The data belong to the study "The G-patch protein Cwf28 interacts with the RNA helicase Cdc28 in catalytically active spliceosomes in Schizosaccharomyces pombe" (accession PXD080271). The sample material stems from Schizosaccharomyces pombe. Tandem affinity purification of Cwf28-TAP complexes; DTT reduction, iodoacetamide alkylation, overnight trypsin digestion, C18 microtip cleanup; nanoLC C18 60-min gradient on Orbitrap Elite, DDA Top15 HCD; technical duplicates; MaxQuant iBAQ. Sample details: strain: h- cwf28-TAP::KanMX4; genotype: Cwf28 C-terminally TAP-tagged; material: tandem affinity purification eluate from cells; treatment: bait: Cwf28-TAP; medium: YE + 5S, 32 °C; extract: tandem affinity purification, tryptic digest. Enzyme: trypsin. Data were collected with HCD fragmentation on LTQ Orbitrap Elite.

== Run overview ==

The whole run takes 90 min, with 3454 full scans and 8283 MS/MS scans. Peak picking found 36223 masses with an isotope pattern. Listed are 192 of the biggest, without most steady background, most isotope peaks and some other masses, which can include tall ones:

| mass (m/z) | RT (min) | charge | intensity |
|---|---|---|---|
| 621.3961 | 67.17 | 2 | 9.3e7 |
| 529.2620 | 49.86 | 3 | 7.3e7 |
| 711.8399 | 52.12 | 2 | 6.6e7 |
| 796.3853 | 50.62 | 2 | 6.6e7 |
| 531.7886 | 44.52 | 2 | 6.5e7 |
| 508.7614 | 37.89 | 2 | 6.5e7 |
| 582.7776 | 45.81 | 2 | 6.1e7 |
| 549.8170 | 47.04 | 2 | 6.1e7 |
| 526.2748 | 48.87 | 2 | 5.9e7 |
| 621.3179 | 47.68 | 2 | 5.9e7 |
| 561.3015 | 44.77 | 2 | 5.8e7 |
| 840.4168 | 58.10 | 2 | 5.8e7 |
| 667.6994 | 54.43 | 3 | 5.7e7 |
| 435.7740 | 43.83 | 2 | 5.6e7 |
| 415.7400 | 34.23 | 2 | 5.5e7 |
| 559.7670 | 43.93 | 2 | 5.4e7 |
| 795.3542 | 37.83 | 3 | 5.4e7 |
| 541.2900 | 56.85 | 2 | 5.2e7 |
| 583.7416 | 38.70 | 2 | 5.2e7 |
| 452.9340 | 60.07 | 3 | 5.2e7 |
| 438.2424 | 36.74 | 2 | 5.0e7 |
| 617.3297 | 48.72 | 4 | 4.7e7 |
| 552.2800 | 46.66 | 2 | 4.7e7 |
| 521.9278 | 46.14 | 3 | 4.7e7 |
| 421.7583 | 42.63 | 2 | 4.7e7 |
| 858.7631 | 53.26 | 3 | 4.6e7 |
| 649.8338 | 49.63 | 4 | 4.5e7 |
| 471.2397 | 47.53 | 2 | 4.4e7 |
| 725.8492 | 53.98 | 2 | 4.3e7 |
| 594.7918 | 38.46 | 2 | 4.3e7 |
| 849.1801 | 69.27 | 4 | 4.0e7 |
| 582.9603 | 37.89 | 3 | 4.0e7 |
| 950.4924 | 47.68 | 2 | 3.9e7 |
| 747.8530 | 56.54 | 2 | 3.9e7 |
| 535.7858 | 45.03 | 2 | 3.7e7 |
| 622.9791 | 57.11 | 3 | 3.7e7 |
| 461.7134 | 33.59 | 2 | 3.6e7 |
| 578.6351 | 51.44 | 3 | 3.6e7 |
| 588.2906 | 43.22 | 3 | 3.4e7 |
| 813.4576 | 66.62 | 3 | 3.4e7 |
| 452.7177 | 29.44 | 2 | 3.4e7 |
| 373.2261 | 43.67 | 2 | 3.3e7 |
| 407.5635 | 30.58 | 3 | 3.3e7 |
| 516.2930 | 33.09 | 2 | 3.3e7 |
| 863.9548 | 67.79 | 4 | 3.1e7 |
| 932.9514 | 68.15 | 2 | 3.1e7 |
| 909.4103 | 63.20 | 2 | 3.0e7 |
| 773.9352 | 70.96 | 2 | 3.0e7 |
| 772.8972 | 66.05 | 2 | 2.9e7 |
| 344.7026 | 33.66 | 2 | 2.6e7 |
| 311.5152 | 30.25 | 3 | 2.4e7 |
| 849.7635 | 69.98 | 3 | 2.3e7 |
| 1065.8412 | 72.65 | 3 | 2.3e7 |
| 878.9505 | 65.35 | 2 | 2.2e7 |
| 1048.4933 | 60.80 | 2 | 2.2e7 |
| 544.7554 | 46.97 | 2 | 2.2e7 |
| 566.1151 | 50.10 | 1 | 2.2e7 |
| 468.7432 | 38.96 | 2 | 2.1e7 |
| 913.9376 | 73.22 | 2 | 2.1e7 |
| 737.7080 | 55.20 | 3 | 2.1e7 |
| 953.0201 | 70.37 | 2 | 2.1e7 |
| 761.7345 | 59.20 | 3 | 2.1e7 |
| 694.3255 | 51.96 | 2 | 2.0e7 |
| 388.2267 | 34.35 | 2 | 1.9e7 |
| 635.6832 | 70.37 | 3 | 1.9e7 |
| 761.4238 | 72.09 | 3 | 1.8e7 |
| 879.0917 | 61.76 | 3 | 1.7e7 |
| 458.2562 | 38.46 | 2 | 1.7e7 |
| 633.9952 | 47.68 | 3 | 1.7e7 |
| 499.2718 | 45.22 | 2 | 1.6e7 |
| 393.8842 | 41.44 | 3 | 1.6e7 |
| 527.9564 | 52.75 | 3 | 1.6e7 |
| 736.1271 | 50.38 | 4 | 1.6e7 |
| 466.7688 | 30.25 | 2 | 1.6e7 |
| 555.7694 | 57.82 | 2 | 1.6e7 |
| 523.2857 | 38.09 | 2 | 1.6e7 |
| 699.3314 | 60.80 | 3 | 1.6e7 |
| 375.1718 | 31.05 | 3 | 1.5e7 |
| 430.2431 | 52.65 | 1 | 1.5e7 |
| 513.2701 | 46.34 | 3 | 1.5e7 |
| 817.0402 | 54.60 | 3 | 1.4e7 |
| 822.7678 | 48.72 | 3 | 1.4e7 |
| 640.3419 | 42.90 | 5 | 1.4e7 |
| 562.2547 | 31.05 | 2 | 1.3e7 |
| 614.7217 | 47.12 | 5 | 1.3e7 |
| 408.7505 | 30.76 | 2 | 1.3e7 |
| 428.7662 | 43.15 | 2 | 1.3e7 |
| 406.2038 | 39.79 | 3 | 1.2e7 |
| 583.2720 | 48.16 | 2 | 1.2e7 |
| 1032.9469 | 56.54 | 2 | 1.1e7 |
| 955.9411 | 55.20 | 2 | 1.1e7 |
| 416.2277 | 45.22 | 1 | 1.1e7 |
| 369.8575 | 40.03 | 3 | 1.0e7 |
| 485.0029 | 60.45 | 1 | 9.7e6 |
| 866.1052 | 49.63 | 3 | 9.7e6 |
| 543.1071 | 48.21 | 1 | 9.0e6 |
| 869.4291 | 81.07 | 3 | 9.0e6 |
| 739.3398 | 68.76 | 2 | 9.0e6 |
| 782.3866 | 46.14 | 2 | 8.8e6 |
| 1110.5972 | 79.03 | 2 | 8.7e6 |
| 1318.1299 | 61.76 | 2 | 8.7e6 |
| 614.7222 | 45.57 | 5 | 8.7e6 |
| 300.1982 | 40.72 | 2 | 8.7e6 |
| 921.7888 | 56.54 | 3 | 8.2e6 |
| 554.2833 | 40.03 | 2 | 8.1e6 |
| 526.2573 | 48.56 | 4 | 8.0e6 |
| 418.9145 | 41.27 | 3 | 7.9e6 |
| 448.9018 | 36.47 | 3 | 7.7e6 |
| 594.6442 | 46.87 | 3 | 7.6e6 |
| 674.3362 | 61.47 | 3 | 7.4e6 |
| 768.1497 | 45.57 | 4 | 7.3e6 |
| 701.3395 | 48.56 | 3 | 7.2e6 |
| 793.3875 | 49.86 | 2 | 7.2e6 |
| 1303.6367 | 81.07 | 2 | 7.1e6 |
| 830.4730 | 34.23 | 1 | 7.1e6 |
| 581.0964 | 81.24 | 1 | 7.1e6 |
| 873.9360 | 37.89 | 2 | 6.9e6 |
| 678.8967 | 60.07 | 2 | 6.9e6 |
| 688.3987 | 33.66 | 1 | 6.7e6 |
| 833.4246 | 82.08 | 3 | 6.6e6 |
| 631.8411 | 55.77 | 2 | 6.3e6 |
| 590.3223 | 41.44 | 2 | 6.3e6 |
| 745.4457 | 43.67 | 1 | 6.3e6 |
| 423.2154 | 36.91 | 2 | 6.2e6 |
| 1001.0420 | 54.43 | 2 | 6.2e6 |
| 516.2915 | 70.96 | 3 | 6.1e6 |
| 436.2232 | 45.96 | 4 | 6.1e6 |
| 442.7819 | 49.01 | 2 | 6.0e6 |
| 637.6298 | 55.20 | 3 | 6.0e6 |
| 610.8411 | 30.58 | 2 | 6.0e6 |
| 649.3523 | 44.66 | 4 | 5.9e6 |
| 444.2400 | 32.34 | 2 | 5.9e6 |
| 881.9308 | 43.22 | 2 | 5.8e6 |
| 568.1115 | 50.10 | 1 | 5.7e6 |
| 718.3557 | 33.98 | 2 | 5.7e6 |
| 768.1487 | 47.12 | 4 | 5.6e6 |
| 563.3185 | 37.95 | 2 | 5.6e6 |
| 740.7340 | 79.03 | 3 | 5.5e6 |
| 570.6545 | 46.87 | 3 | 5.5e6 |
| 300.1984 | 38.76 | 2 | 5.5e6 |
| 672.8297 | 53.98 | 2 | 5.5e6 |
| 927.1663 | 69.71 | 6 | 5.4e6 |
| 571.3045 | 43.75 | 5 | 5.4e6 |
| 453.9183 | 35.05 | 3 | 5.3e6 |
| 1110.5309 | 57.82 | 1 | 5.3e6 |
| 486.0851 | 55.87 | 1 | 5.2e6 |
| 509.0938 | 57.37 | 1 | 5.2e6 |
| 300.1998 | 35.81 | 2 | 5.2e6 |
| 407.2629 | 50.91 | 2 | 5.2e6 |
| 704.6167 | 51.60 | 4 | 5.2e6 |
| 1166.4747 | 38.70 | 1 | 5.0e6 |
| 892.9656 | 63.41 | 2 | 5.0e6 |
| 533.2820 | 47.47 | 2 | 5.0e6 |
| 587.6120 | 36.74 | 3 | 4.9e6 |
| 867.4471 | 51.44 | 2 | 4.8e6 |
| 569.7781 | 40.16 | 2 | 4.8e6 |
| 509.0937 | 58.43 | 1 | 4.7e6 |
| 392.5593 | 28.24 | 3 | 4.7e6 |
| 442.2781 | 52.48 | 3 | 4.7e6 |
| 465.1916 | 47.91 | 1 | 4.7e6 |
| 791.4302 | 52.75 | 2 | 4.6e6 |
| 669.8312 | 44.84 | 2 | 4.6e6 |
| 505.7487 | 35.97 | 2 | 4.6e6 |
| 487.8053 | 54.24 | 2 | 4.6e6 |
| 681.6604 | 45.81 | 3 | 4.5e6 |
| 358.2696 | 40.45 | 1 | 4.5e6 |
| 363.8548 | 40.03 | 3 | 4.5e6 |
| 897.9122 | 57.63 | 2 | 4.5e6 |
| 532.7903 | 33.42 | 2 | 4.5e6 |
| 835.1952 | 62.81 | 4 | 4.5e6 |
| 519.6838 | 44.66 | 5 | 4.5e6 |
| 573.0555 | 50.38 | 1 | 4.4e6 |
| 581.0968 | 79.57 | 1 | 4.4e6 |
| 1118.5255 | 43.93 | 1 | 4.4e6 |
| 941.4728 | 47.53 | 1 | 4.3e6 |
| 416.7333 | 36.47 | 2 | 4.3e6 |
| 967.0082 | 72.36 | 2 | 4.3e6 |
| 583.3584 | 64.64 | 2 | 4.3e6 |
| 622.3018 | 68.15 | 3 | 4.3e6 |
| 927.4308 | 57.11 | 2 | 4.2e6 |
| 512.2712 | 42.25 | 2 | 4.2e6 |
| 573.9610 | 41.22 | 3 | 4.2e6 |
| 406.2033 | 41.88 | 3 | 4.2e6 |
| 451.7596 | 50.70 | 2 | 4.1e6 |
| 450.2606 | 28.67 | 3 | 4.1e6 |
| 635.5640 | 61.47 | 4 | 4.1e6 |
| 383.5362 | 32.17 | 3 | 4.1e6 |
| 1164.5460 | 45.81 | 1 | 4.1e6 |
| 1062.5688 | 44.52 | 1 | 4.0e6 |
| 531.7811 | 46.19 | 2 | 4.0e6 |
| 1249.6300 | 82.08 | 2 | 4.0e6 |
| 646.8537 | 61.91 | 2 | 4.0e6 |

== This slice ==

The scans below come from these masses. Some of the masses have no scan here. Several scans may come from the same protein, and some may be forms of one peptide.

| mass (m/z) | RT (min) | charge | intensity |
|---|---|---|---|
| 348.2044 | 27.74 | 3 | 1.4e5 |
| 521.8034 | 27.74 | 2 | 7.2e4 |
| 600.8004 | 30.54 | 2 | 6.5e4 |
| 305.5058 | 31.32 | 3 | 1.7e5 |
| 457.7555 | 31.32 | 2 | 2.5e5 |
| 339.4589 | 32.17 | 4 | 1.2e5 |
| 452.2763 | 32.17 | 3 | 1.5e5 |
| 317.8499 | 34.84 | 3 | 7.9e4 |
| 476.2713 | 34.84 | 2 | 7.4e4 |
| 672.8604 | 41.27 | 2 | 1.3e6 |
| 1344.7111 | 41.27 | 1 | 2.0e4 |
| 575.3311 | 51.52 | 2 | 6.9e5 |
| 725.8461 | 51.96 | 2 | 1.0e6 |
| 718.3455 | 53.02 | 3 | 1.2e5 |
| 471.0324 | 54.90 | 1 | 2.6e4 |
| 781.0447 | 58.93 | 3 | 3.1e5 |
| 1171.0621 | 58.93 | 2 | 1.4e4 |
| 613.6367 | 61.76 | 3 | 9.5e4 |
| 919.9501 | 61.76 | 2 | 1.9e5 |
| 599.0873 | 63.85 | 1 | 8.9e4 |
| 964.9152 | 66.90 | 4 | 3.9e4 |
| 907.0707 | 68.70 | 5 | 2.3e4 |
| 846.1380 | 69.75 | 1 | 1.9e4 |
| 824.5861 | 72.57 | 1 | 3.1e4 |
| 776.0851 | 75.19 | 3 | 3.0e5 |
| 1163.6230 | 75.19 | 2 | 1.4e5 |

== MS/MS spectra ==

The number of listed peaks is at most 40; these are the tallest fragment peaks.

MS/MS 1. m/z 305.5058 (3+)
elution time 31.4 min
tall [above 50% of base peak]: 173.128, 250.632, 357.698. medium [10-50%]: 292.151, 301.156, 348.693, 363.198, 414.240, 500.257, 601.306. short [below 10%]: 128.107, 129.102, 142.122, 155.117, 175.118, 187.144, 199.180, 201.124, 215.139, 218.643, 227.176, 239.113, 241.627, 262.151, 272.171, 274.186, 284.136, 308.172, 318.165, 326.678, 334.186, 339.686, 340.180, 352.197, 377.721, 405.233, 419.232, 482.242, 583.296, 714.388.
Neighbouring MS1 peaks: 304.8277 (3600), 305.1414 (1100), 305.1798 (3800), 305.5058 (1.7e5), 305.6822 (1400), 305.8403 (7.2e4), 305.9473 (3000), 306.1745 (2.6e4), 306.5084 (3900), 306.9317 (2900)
Identified fragments:
173.128: a2
175.118: y1
187.144: int. LT-CO
199.180: int. LL-CO
201.124: b2
215.139: int. LT
227.176: int. LL
239.113: int. TH
241.627: y4-H2O 2+
250.632: y4 2+
262.151: y2
292.151: y5-H2O 2+
301.156: y5 2+
334.186: int. LTH-H2O
348.693: y6-H2O 2+
352.197: int. LTH
357.698: y6 2+
363.198: y3
405.233: y7-H2O 2+
414.240: y7 2+
482.242: y4-H2O
500.257: y4
583.296: y5-H2O
601.306: y5
714.388: y6
Interpretation: SLLTHTSR
Confidence: 99%
Close rivals: none found

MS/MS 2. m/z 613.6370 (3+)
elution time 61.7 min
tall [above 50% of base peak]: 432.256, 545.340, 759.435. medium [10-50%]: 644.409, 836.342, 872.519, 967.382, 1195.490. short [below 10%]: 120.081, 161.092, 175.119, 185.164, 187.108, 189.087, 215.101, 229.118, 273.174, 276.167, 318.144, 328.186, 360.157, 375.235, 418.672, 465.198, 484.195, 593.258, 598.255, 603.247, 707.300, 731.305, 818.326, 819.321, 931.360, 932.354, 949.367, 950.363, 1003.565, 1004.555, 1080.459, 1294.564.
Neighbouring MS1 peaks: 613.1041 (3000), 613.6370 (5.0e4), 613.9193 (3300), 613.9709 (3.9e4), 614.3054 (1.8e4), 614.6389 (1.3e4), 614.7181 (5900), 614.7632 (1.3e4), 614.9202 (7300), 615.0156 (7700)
Identified fragments:
120.081: imm(F)
161.092: a2
175.119: y1
187.108: int. DV-CO
189.087: b2
215.101: int. DV
229.118: int. ID
273.174: y5 2+
276.167: y2
318.144: b3-H2O
328.186: int. IDV
360.157: int. MID
375.235: y3
432.256: y4
465.198: b4
545.340: y5
593.258: b5
644.409: y6
707.300: b6
759.435: y7
818.326: b7-H2O
819.321: b7-NH3
836.342: b7
872.519: y8
949.367: b8-H2O
950.363: b8-NH3
967.382: b8
1003.565: y9
1080.459: b9
1195.490: b10
1294.564: b11
Interpretation: STFEQNEMIDVIGVTR
Confidence: 99%
Close rivals: none found

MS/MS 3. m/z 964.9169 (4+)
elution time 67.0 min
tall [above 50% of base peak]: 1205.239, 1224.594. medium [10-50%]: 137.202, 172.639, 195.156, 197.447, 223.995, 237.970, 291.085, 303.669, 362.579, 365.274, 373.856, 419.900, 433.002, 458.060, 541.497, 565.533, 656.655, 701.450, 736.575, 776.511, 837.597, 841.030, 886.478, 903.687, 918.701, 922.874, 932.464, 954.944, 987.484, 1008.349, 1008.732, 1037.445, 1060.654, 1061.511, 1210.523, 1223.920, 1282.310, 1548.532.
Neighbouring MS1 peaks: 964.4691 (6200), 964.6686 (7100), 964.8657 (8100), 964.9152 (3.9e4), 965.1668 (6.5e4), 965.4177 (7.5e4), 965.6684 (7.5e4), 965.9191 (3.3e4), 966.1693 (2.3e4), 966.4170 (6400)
Identified fragments: none
Interpretation: no confident match

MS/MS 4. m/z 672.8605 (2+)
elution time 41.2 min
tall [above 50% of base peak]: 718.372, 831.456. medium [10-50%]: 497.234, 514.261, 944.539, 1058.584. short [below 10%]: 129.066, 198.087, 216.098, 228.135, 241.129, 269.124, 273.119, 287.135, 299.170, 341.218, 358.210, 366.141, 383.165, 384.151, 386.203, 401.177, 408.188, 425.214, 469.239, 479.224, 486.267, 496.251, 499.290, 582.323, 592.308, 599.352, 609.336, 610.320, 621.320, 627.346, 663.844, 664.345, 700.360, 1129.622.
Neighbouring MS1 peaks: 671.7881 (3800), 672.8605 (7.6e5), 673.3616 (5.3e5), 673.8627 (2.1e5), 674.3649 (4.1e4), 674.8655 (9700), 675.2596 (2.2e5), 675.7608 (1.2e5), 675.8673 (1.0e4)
Identified fragments:
129.066: b2
198.087: b3-H2O
216.098: b3
228.135: int. NI
269.124: b4-H2O
273.119: int. SAN
287.135: b4
299.170: int. ANI
341.218: int. NII
383.165: b5-H2O
384.151: b5-NH3
386.203: int. SANI
401.177: b5
486.267: a6
496.251: b6-H2O
497.234: b6-NH3
514.261: b6
599.352: a7
609.336: b7-H2O
610.320: b7-NH3
621.320: y7
627.346: b7
664.345: precursor-NH3 2+
700.360: y8-H2O
718.372: y8
831.456: y9
944.539: y10
1058.584: y11
1129.622: y12
Interpretation: GASANIIPSSTGAAK
Confidence: 99%
Close rivals: none found

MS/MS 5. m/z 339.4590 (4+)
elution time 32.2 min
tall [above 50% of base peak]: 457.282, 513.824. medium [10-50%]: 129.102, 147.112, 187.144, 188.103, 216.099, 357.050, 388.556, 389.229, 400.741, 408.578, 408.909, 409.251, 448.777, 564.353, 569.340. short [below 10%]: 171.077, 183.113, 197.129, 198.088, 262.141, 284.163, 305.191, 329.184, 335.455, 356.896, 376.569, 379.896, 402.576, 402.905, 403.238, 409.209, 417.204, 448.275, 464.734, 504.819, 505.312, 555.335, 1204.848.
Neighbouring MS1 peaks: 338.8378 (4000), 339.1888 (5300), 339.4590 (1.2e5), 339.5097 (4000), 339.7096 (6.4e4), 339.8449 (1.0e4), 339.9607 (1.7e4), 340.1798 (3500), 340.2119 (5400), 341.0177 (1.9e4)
Identified fragments:
129.102: y1-H2O
147.112: y1
183.113: y5 3+
188.103: int. NT-CO
198.088: int. NT-H2O
216.099: int. NT
305.191: y8 3+
329.184: b3
376.569: y10 3+
400.741: y7 2+
448.275: y8-H2O 2+
448.777: y8-NH3 2+
457.282: y8 2+
504.819: y9-H2O 2+
505.312: y9-NH3 2+
513.824: y9 2+
555.335: y10-H2O 2+
564.353: y10 2+
Interpretation: INTLIRPNGTKK
Confidence: 99%
Close rivals: none found

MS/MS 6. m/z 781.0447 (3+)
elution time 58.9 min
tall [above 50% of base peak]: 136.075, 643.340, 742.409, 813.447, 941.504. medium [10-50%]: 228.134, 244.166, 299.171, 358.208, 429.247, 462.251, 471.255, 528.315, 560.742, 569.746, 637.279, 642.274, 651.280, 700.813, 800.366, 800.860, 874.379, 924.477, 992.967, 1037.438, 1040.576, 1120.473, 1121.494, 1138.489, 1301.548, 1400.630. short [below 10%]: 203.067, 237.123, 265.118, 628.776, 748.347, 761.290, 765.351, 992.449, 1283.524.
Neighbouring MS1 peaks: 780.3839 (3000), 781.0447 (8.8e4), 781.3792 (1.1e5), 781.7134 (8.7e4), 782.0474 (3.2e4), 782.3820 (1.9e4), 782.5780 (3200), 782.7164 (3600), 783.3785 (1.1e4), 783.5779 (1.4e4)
Identified fragments:
136.075: imm(Y)
203.067: b2
228.134: int. VQ
237.123: int. YT-CO
244.166: y2
265.118: int. YT
299.171: int. VQA
358.208: y3
429.247: y4
462.251: y9-H2O 2+
471.255: y9 2+
528.315: y5
560.742: b10-H2O 2+
569.746: b10 2+
642.274: b11-H2O 2+
643.340: y6
651.280: b11 2+
700.813: b12 2+
742.409: y7
761.290: b7
800.366: b14 2+
813.447: y8
874.379: b8
924.477: y9-NH3
941.504: y9
992.449: b18 2+
1037.438: b9
1040.576: y10
1120.473: b10-H2O
1138.489: b10
1283.524: b11-H2O
1301.548: b11
1400.630: b12
Interpretation: SDEDDKALYTYVQAVDVANPK
Confidence: 99%
Close rivals: none found

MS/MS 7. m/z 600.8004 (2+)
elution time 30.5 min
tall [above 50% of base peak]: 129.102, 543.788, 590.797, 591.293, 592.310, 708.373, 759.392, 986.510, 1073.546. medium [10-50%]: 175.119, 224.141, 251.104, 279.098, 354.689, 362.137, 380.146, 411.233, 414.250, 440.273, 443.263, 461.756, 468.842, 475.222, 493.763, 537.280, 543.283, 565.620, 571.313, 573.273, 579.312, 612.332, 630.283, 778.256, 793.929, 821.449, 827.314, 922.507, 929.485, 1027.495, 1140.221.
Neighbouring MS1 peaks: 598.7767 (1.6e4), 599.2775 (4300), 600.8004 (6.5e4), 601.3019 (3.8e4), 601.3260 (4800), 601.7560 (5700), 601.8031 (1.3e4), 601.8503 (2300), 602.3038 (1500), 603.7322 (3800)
Identified fragments:
175.119: y1
251.104: a2
279.098: b2
354.689: y5 2+
362.137: b3-H2O
380.146: b3
411.233: y6 2+
440.273: y3
461.756: y7 2+
475.222: b4-H2O
543.283: y8 2+
543.788: y8 2+ M+1
571.313: y4
630.283: b5
708.373: y5
821.449: y6
922.507: y7
Interpretation: DYTIHMHKR
Confidence: 99%
Close rivals: none found

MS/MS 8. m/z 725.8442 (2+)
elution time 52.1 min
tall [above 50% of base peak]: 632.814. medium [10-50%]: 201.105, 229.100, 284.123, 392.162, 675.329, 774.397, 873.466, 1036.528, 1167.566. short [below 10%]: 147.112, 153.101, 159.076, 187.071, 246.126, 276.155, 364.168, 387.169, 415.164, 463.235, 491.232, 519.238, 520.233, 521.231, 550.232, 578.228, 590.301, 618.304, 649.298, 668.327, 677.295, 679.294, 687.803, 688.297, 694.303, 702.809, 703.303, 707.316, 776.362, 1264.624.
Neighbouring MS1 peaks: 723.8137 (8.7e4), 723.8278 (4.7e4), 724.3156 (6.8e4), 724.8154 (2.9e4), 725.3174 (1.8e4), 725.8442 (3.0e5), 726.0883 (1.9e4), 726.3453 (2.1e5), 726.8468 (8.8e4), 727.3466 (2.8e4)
Identified fragments:
147.112: y1
159.076: a2
187.071: b2
201.105: int. PM-CO
229.100: int. PM
276.155: y2
284.123: b3
387.169: a4
392.162: int. PMY
415.164: b4
491.232: int. PMYV
519.238: y4
550.232: a5
578.228: b5
590.301: int. PMYVV
618.304: y5
632.814: y11 2+
649.298: a6
668.327: y12 2+
675.329: y6
677.295: b6
774.397: y7
776.362: b7
873.466: y8
1036.528: y9
1167.566: y10
1264.624: y11
Interpretation: DAPMYVVGVNEEK
Confidence: 99%
Close rivals: none found

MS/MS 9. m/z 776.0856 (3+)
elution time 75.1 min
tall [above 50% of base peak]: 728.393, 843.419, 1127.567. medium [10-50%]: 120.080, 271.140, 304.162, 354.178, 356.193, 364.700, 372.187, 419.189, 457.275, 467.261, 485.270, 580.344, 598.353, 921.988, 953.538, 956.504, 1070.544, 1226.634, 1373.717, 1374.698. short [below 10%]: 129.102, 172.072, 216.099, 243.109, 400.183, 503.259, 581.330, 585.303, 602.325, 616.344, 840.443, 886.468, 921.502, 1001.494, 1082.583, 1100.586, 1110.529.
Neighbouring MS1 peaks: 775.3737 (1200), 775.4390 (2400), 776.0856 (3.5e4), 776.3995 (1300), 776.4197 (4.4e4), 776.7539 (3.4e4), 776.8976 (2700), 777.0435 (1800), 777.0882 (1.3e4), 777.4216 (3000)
Identified fragments:
120.080: imm(F)
129.102: a2
172.072: int. GN
216.099: int. NT
243.109: int. GAN
271.140: b3
304.162: y2
354.178: b4-H2O
356.193: int. IGAN
364.700: y6 2+
372.187: b4
400.183: int. GNLD
419.189: y3
457.275: a5
467.261: b5-H2O
485.270: b5
580.344: b6-H2O
581.330: b6-NH3
598.353: b6
728.393: y6
843.419: y7
953.538: b10
956.504: y8
1070.544: y9
1127.567: y10
1226.634: y11
Interpretation: GVNTLIGANLFVGNLDPLVDER
Confidence: 99%
Close rivals: none found

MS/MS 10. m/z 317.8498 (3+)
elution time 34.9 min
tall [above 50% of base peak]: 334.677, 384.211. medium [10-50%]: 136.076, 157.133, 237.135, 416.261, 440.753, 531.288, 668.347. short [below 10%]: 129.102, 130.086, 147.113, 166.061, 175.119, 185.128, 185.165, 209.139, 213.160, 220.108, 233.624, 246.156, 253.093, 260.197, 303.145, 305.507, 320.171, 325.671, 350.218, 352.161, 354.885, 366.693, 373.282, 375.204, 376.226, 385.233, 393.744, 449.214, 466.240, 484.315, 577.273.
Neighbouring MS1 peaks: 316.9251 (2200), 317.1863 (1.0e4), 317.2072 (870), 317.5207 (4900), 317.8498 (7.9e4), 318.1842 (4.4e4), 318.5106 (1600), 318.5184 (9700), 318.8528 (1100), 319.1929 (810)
Identified fragments:
157.133: a2
175.119: y1
185.128: b2
185.165: int. LV-CO
209.139: int. VH-CO
213.160: int. LV
237.135: int. VH
246.156: y2
253.093: int. HD
325.671: y6-H2O 2+
334.677: y6 2+
350.218: int. LVH
352.161: int. VHD
375.204: y7-H2O 2+
384.211: y7 2+
416.261: y4
440.753: y8 2+
531.288: y5
668.347: y6
Interpretation: ALVHDGLAR
Confidence: 99%
Close rivals: none found

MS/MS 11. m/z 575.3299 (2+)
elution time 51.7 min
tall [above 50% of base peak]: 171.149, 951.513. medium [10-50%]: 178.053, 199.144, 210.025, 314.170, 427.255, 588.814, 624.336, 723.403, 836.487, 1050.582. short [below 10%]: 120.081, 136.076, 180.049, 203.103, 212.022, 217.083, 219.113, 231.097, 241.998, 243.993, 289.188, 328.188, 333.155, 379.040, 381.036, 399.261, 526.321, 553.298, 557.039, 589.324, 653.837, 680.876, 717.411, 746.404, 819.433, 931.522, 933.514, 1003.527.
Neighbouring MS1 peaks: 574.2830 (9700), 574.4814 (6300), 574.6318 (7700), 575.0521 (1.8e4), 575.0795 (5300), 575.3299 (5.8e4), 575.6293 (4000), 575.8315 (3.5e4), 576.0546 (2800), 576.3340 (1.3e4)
Identified fragments:
136.076: imm(Y)
171.149: a2
199.144: b2
289.188: y3
314.170: b3
328.188: int. VDL
399.261: a4
427.255: b4
526.321: b5
553.298: y5
624.336: y6
723.403: y7
836.487: y8
951.513: y9
1050.582: y10
Interpretation: VVDLVAYTAAK
Confidence: 99%
Close rivals: none found

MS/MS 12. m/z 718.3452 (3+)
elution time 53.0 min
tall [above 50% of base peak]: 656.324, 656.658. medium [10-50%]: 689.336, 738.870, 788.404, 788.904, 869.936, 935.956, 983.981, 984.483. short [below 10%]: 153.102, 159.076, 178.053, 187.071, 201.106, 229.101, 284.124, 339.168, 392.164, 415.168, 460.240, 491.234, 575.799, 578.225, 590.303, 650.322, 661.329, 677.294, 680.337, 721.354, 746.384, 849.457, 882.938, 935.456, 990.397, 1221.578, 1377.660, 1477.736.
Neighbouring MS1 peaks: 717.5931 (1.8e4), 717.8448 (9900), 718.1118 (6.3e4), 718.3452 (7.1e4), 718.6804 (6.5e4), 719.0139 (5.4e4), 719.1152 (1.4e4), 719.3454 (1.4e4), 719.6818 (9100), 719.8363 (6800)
Compared with scan 8, this peptide measures about 702.34 Da heavier. The peaks in common include that scan's b2, b3, b4, b5 and b6. Moved by the same mass, divided by the ion's charge: scan 8's y4 to 1221.578 (y10 here), y6 to 1377.660 (y12 here), y11 2+ to 983.981 (y17 2+ here).
Identified fragments:
159.076: a2
187.071: b2
284.124: b3
392.164: int. PMY
415.168: b4
460.240: y4
491.234: int. PMYV
578.225: b5
590.303: int. PMYVV
656.324: y17 3+
656.658: y17 3+ M+1
677.294: b6
680.337: y12-H2O 2+
689.336: y12 2+
721.354: y6
738.870: y13 2+
788.404: y14 2+
788.904: y14 2+ M+1
869.936: y15 2+
935.456: y16 2+
935.956: y16 2+ M+1
983.981: y17 2+
984.483: y17 2+ M+1
1221.578: y10
1377.660: y12
Interpretation: DAPMYVVGVNEEKFNPSEK
Confidence: 99%
Close rivals: none found

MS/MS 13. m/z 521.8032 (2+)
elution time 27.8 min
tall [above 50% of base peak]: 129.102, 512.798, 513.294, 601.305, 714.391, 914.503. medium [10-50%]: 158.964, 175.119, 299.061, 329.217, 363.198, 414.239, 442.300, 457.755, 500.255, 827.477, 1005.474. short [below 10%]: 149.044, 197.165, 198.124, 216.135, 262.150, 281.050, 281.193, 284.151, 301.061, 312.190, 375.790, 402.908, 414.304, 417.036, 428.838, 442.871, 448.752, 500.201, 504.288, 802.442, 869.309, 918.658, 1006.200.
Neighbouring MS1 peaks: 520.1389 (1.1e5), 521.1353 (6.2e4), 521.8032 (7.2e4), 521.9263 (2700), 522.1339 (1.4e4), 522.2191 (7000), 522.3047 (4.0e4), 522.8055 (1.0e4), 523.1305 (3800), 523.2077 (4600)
Against scan 1, this peptide measures about 128.10 Da heavier. Recurring here: that scan's y1, y2, y3, y4, y5, y6 and y7 2+. Shifted by that mass: scan 1's b2 to 329.217 (b3 here).
Identified fragments:
175.119: y1
198.124: b2-H2O
216.135: b2
262.150: y2
312.190: b3-NH3
329.217: b3
363.198: y3
414.239: y7 2+
414.304: a4
442.300: b4
448.752: y8-H2O 2+
457.755: y8 2+
500.255: y4
512.798: precursor-H2O 2+
513.294: precursor-NH3 2+
601.305: y5
714.391: y6
827.477: y7
914.503: y8
Interpretation: KSLLTHTSR
Confidence: 99%
Close rivals: none found

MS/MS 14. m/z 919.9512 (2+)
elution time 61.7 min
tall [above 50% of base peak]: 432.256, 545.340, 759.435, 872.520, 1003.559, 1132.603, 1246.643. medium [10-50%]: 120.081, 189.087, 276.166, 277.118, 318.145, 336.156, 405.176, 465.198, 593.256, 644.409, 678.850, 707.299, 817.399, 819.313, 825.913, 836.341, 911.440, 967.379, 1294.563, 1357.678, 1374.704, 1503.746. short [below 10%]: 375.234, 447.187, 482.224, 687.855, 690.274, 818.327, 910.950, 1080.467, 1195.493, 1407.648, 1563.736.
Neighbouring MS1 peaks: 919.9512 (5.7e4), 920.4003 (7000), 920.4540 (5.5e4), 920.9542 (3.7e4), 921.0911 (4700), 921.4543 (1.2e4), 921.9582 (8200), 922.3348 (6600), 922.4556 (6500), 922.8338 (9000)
Same neutral mass as scan 2, in a different charge state and at about the same time. Recurring here: scan 2's y2, y3, y4, y5, y6, y7, y8 and y9.
Identified fragments:
120.081: imm(F)
189.087: b2
276.166: y2
277.118: int. FE
318.145: b3-H2O
336.156: b3
375.234: y3
405.176: int. FEQ
432.256: y4
447.187: b4-H2O
465.198: b4
545.340: y5
593.256: b5
644.409: y6
678.850: y12-H2O 2+
687.855: y12 2+
690.274: b6-NH3
707.299: b6
759.435: y7
817.399: y14-NH3 2+
818.327: b7-H2O
819.313: b7-NH3
825.913: y14 2+
836.341: b7
872.520: y8
910.950: precursor-H2O 2+
911.440: precursor-NH3 2+
967.379: b8
1003.559: y9
1080.467: b9
1132.603: y10
1195.493: b10
1246.643: y11
1294.563: b11
1357.678: y12-NH3
1374.704: y12
1407.648: b12
1503.746: y13
1563.736: b14
Interpretation: STFEQNEMIDVIGVTR
Confidence: 99%
Close rivals: none found

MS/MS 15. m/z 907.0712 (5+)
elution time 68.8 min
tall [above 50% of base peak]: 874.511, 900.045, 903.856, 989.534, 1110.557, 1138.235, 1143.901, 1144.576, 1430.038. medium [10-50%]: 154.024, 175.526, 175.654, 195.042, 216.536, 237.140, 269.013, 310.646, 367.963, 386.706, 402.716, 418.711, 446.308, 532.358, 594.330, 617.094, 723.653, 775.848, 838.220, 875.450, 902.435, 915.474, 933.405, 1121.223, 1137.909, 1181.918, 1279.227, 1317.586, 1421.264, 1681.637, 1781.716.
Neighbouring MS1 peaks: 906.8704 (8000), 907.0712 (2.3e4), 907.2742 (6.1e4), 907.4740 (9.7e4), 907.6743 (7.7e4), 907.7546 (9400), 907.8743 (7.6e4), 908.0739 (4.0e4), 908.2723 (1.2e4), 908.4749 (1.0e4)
Identified fragments: none
Interpretation: unassigned

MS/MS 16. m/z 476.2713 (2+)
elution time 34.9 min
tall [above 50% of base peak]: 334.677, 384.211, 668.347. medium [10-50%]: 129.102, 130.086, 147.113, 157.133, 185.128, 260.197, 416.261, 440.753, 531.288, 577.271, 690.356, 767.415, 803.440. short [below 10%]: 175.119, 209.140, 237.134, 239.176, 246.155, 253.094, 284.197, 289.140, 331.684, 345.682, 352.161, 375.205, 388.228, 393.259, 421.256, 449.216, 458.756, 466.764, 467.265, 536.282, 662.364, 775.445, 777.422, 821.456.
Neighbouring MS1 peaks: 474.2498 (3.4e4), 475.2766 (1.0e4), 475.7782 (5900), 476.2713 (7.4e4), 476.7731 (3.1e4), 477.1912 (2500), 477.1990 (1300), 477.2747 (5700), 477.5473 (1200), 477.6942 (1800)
Same neutral mass as scan 10, in a different charge state and at about the same time. Recurring here: scan 10's y1, y2, y4, y5, y6, y6 2+, y7 2+ and y8 2+.
Identified fragments:
157.133: a2
175.119: y1
185.128: b2
209.140: int. VH-CO
237.134: int. VH
246.155: y2
253.094: int. HD
284.197: b3
334.677: y6 2+
352.161: int. VHD
375.205: y7-H2O 2+
384.211: y7 2+
393.259: a4
416.261: y4
421.256: b4
440.753: y8 2+
467.265: precursor-H2O 2+
531.288: y5
536.282: b5
668.347: y6
767.415: y7
777.422: b8
Interpretation: ALVHDGLAR
Confidence: 99%
Close rivals: none found

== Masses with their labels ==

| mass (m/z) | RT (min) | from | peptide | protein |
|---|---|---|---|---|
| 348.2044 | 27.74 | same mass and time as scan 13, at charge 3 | KSLLTHTSR | rpl301 (or a close relative) |
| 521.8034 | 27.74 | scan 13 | KSLLTHTSR | rpl301 (or a close relative) |
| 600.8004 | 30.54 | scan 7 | DYTIHMHKR | rpl31 |
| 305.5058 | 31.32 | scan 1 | SLLTHTSR | rpl301 (or a close relative) |
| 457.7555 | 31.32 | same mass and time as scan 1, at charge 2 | SLLTHTSR | rpl301 (or a close relative) |
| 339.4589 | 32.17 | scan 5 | INTLIRPNGTKK | rpl2501 (or a close relative) |
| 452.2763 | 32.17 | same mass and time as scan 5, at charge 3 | INTLIRPNGTKK | rpl2501 (or a close relative) |
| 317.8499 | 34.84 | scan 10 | ALVHDGLAR | rps1201 (or a close relative) |
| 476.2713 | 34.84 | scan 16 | ALVHDGLAR | rps1201 (or a close relative) |
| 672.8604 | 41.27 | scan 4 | GASANIIPSSTGAAK | tdh1 (or a close relative) |
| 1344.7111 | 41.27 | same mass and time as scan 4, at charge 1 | GASANIIPSSTGAAK | tdh1 (or a close relative) |
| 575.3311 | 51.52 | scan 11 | VVDLVAYTAAK | tdh1 |
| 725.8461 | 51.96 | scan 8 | DAPMYVVGVNEEK | tdh1 |
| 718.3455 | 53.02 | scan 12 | DAPMYVVGVNEEKFNPSEK | tdh1 |
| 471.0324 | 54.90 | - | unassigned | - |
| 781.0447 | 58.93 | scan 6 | SDEDDKALYTYVQAVDVANPK | rpl31 |
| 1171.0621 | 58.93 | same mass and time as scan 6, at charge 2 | SDEDDKALYTYVQAVDVANPK | rpl31 |
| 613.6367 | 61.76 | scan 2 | STFEQNEMIDVIGVTR | rpl301 (or a close relative) |
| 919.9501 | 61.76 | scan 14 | STFEQNEMIDVIGVTR | rpl301 (or a close relative) |
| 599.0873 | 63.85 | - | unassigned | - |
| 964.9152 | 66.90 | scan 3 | unassigned | - |
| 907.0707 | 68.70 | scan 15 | unassigned | - |
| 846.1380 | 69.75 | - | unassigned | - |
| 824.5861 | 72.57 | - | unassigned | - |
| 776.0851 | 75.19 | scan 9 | GVNTLIGANLFVGNLDPLVDER | sap49 |
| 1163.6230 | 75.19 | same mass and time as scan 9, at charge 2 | GVNTLIGANLFVGNLDPLVDER | sap49 |

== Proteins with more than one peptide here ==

- Scans 1, 2, 13 and 14: 3 peptides of Large ribosomal subunit protein uL3A (rpl301, P40372). These scans cover residues 207-222 and 340-348 of its 388 residues. Each could also come from a close relative.
- Scans 4, 8, 11 and 12: 4 peptides of Glyceraldehyde-3-phosphate dehydrogenase 1 (tdh1, P78958). These scans cover residues 127-145, 201-215 and 324-334 of its 336 residues. 1 of the peptides could also come from a close relative.
- Scans 6 and 7: 2 peptides of Large ribosomal subunit protein eL31 (rpl31, Q9URX6). These scans cover residues 16-24 and 85-105 of its 113 residues.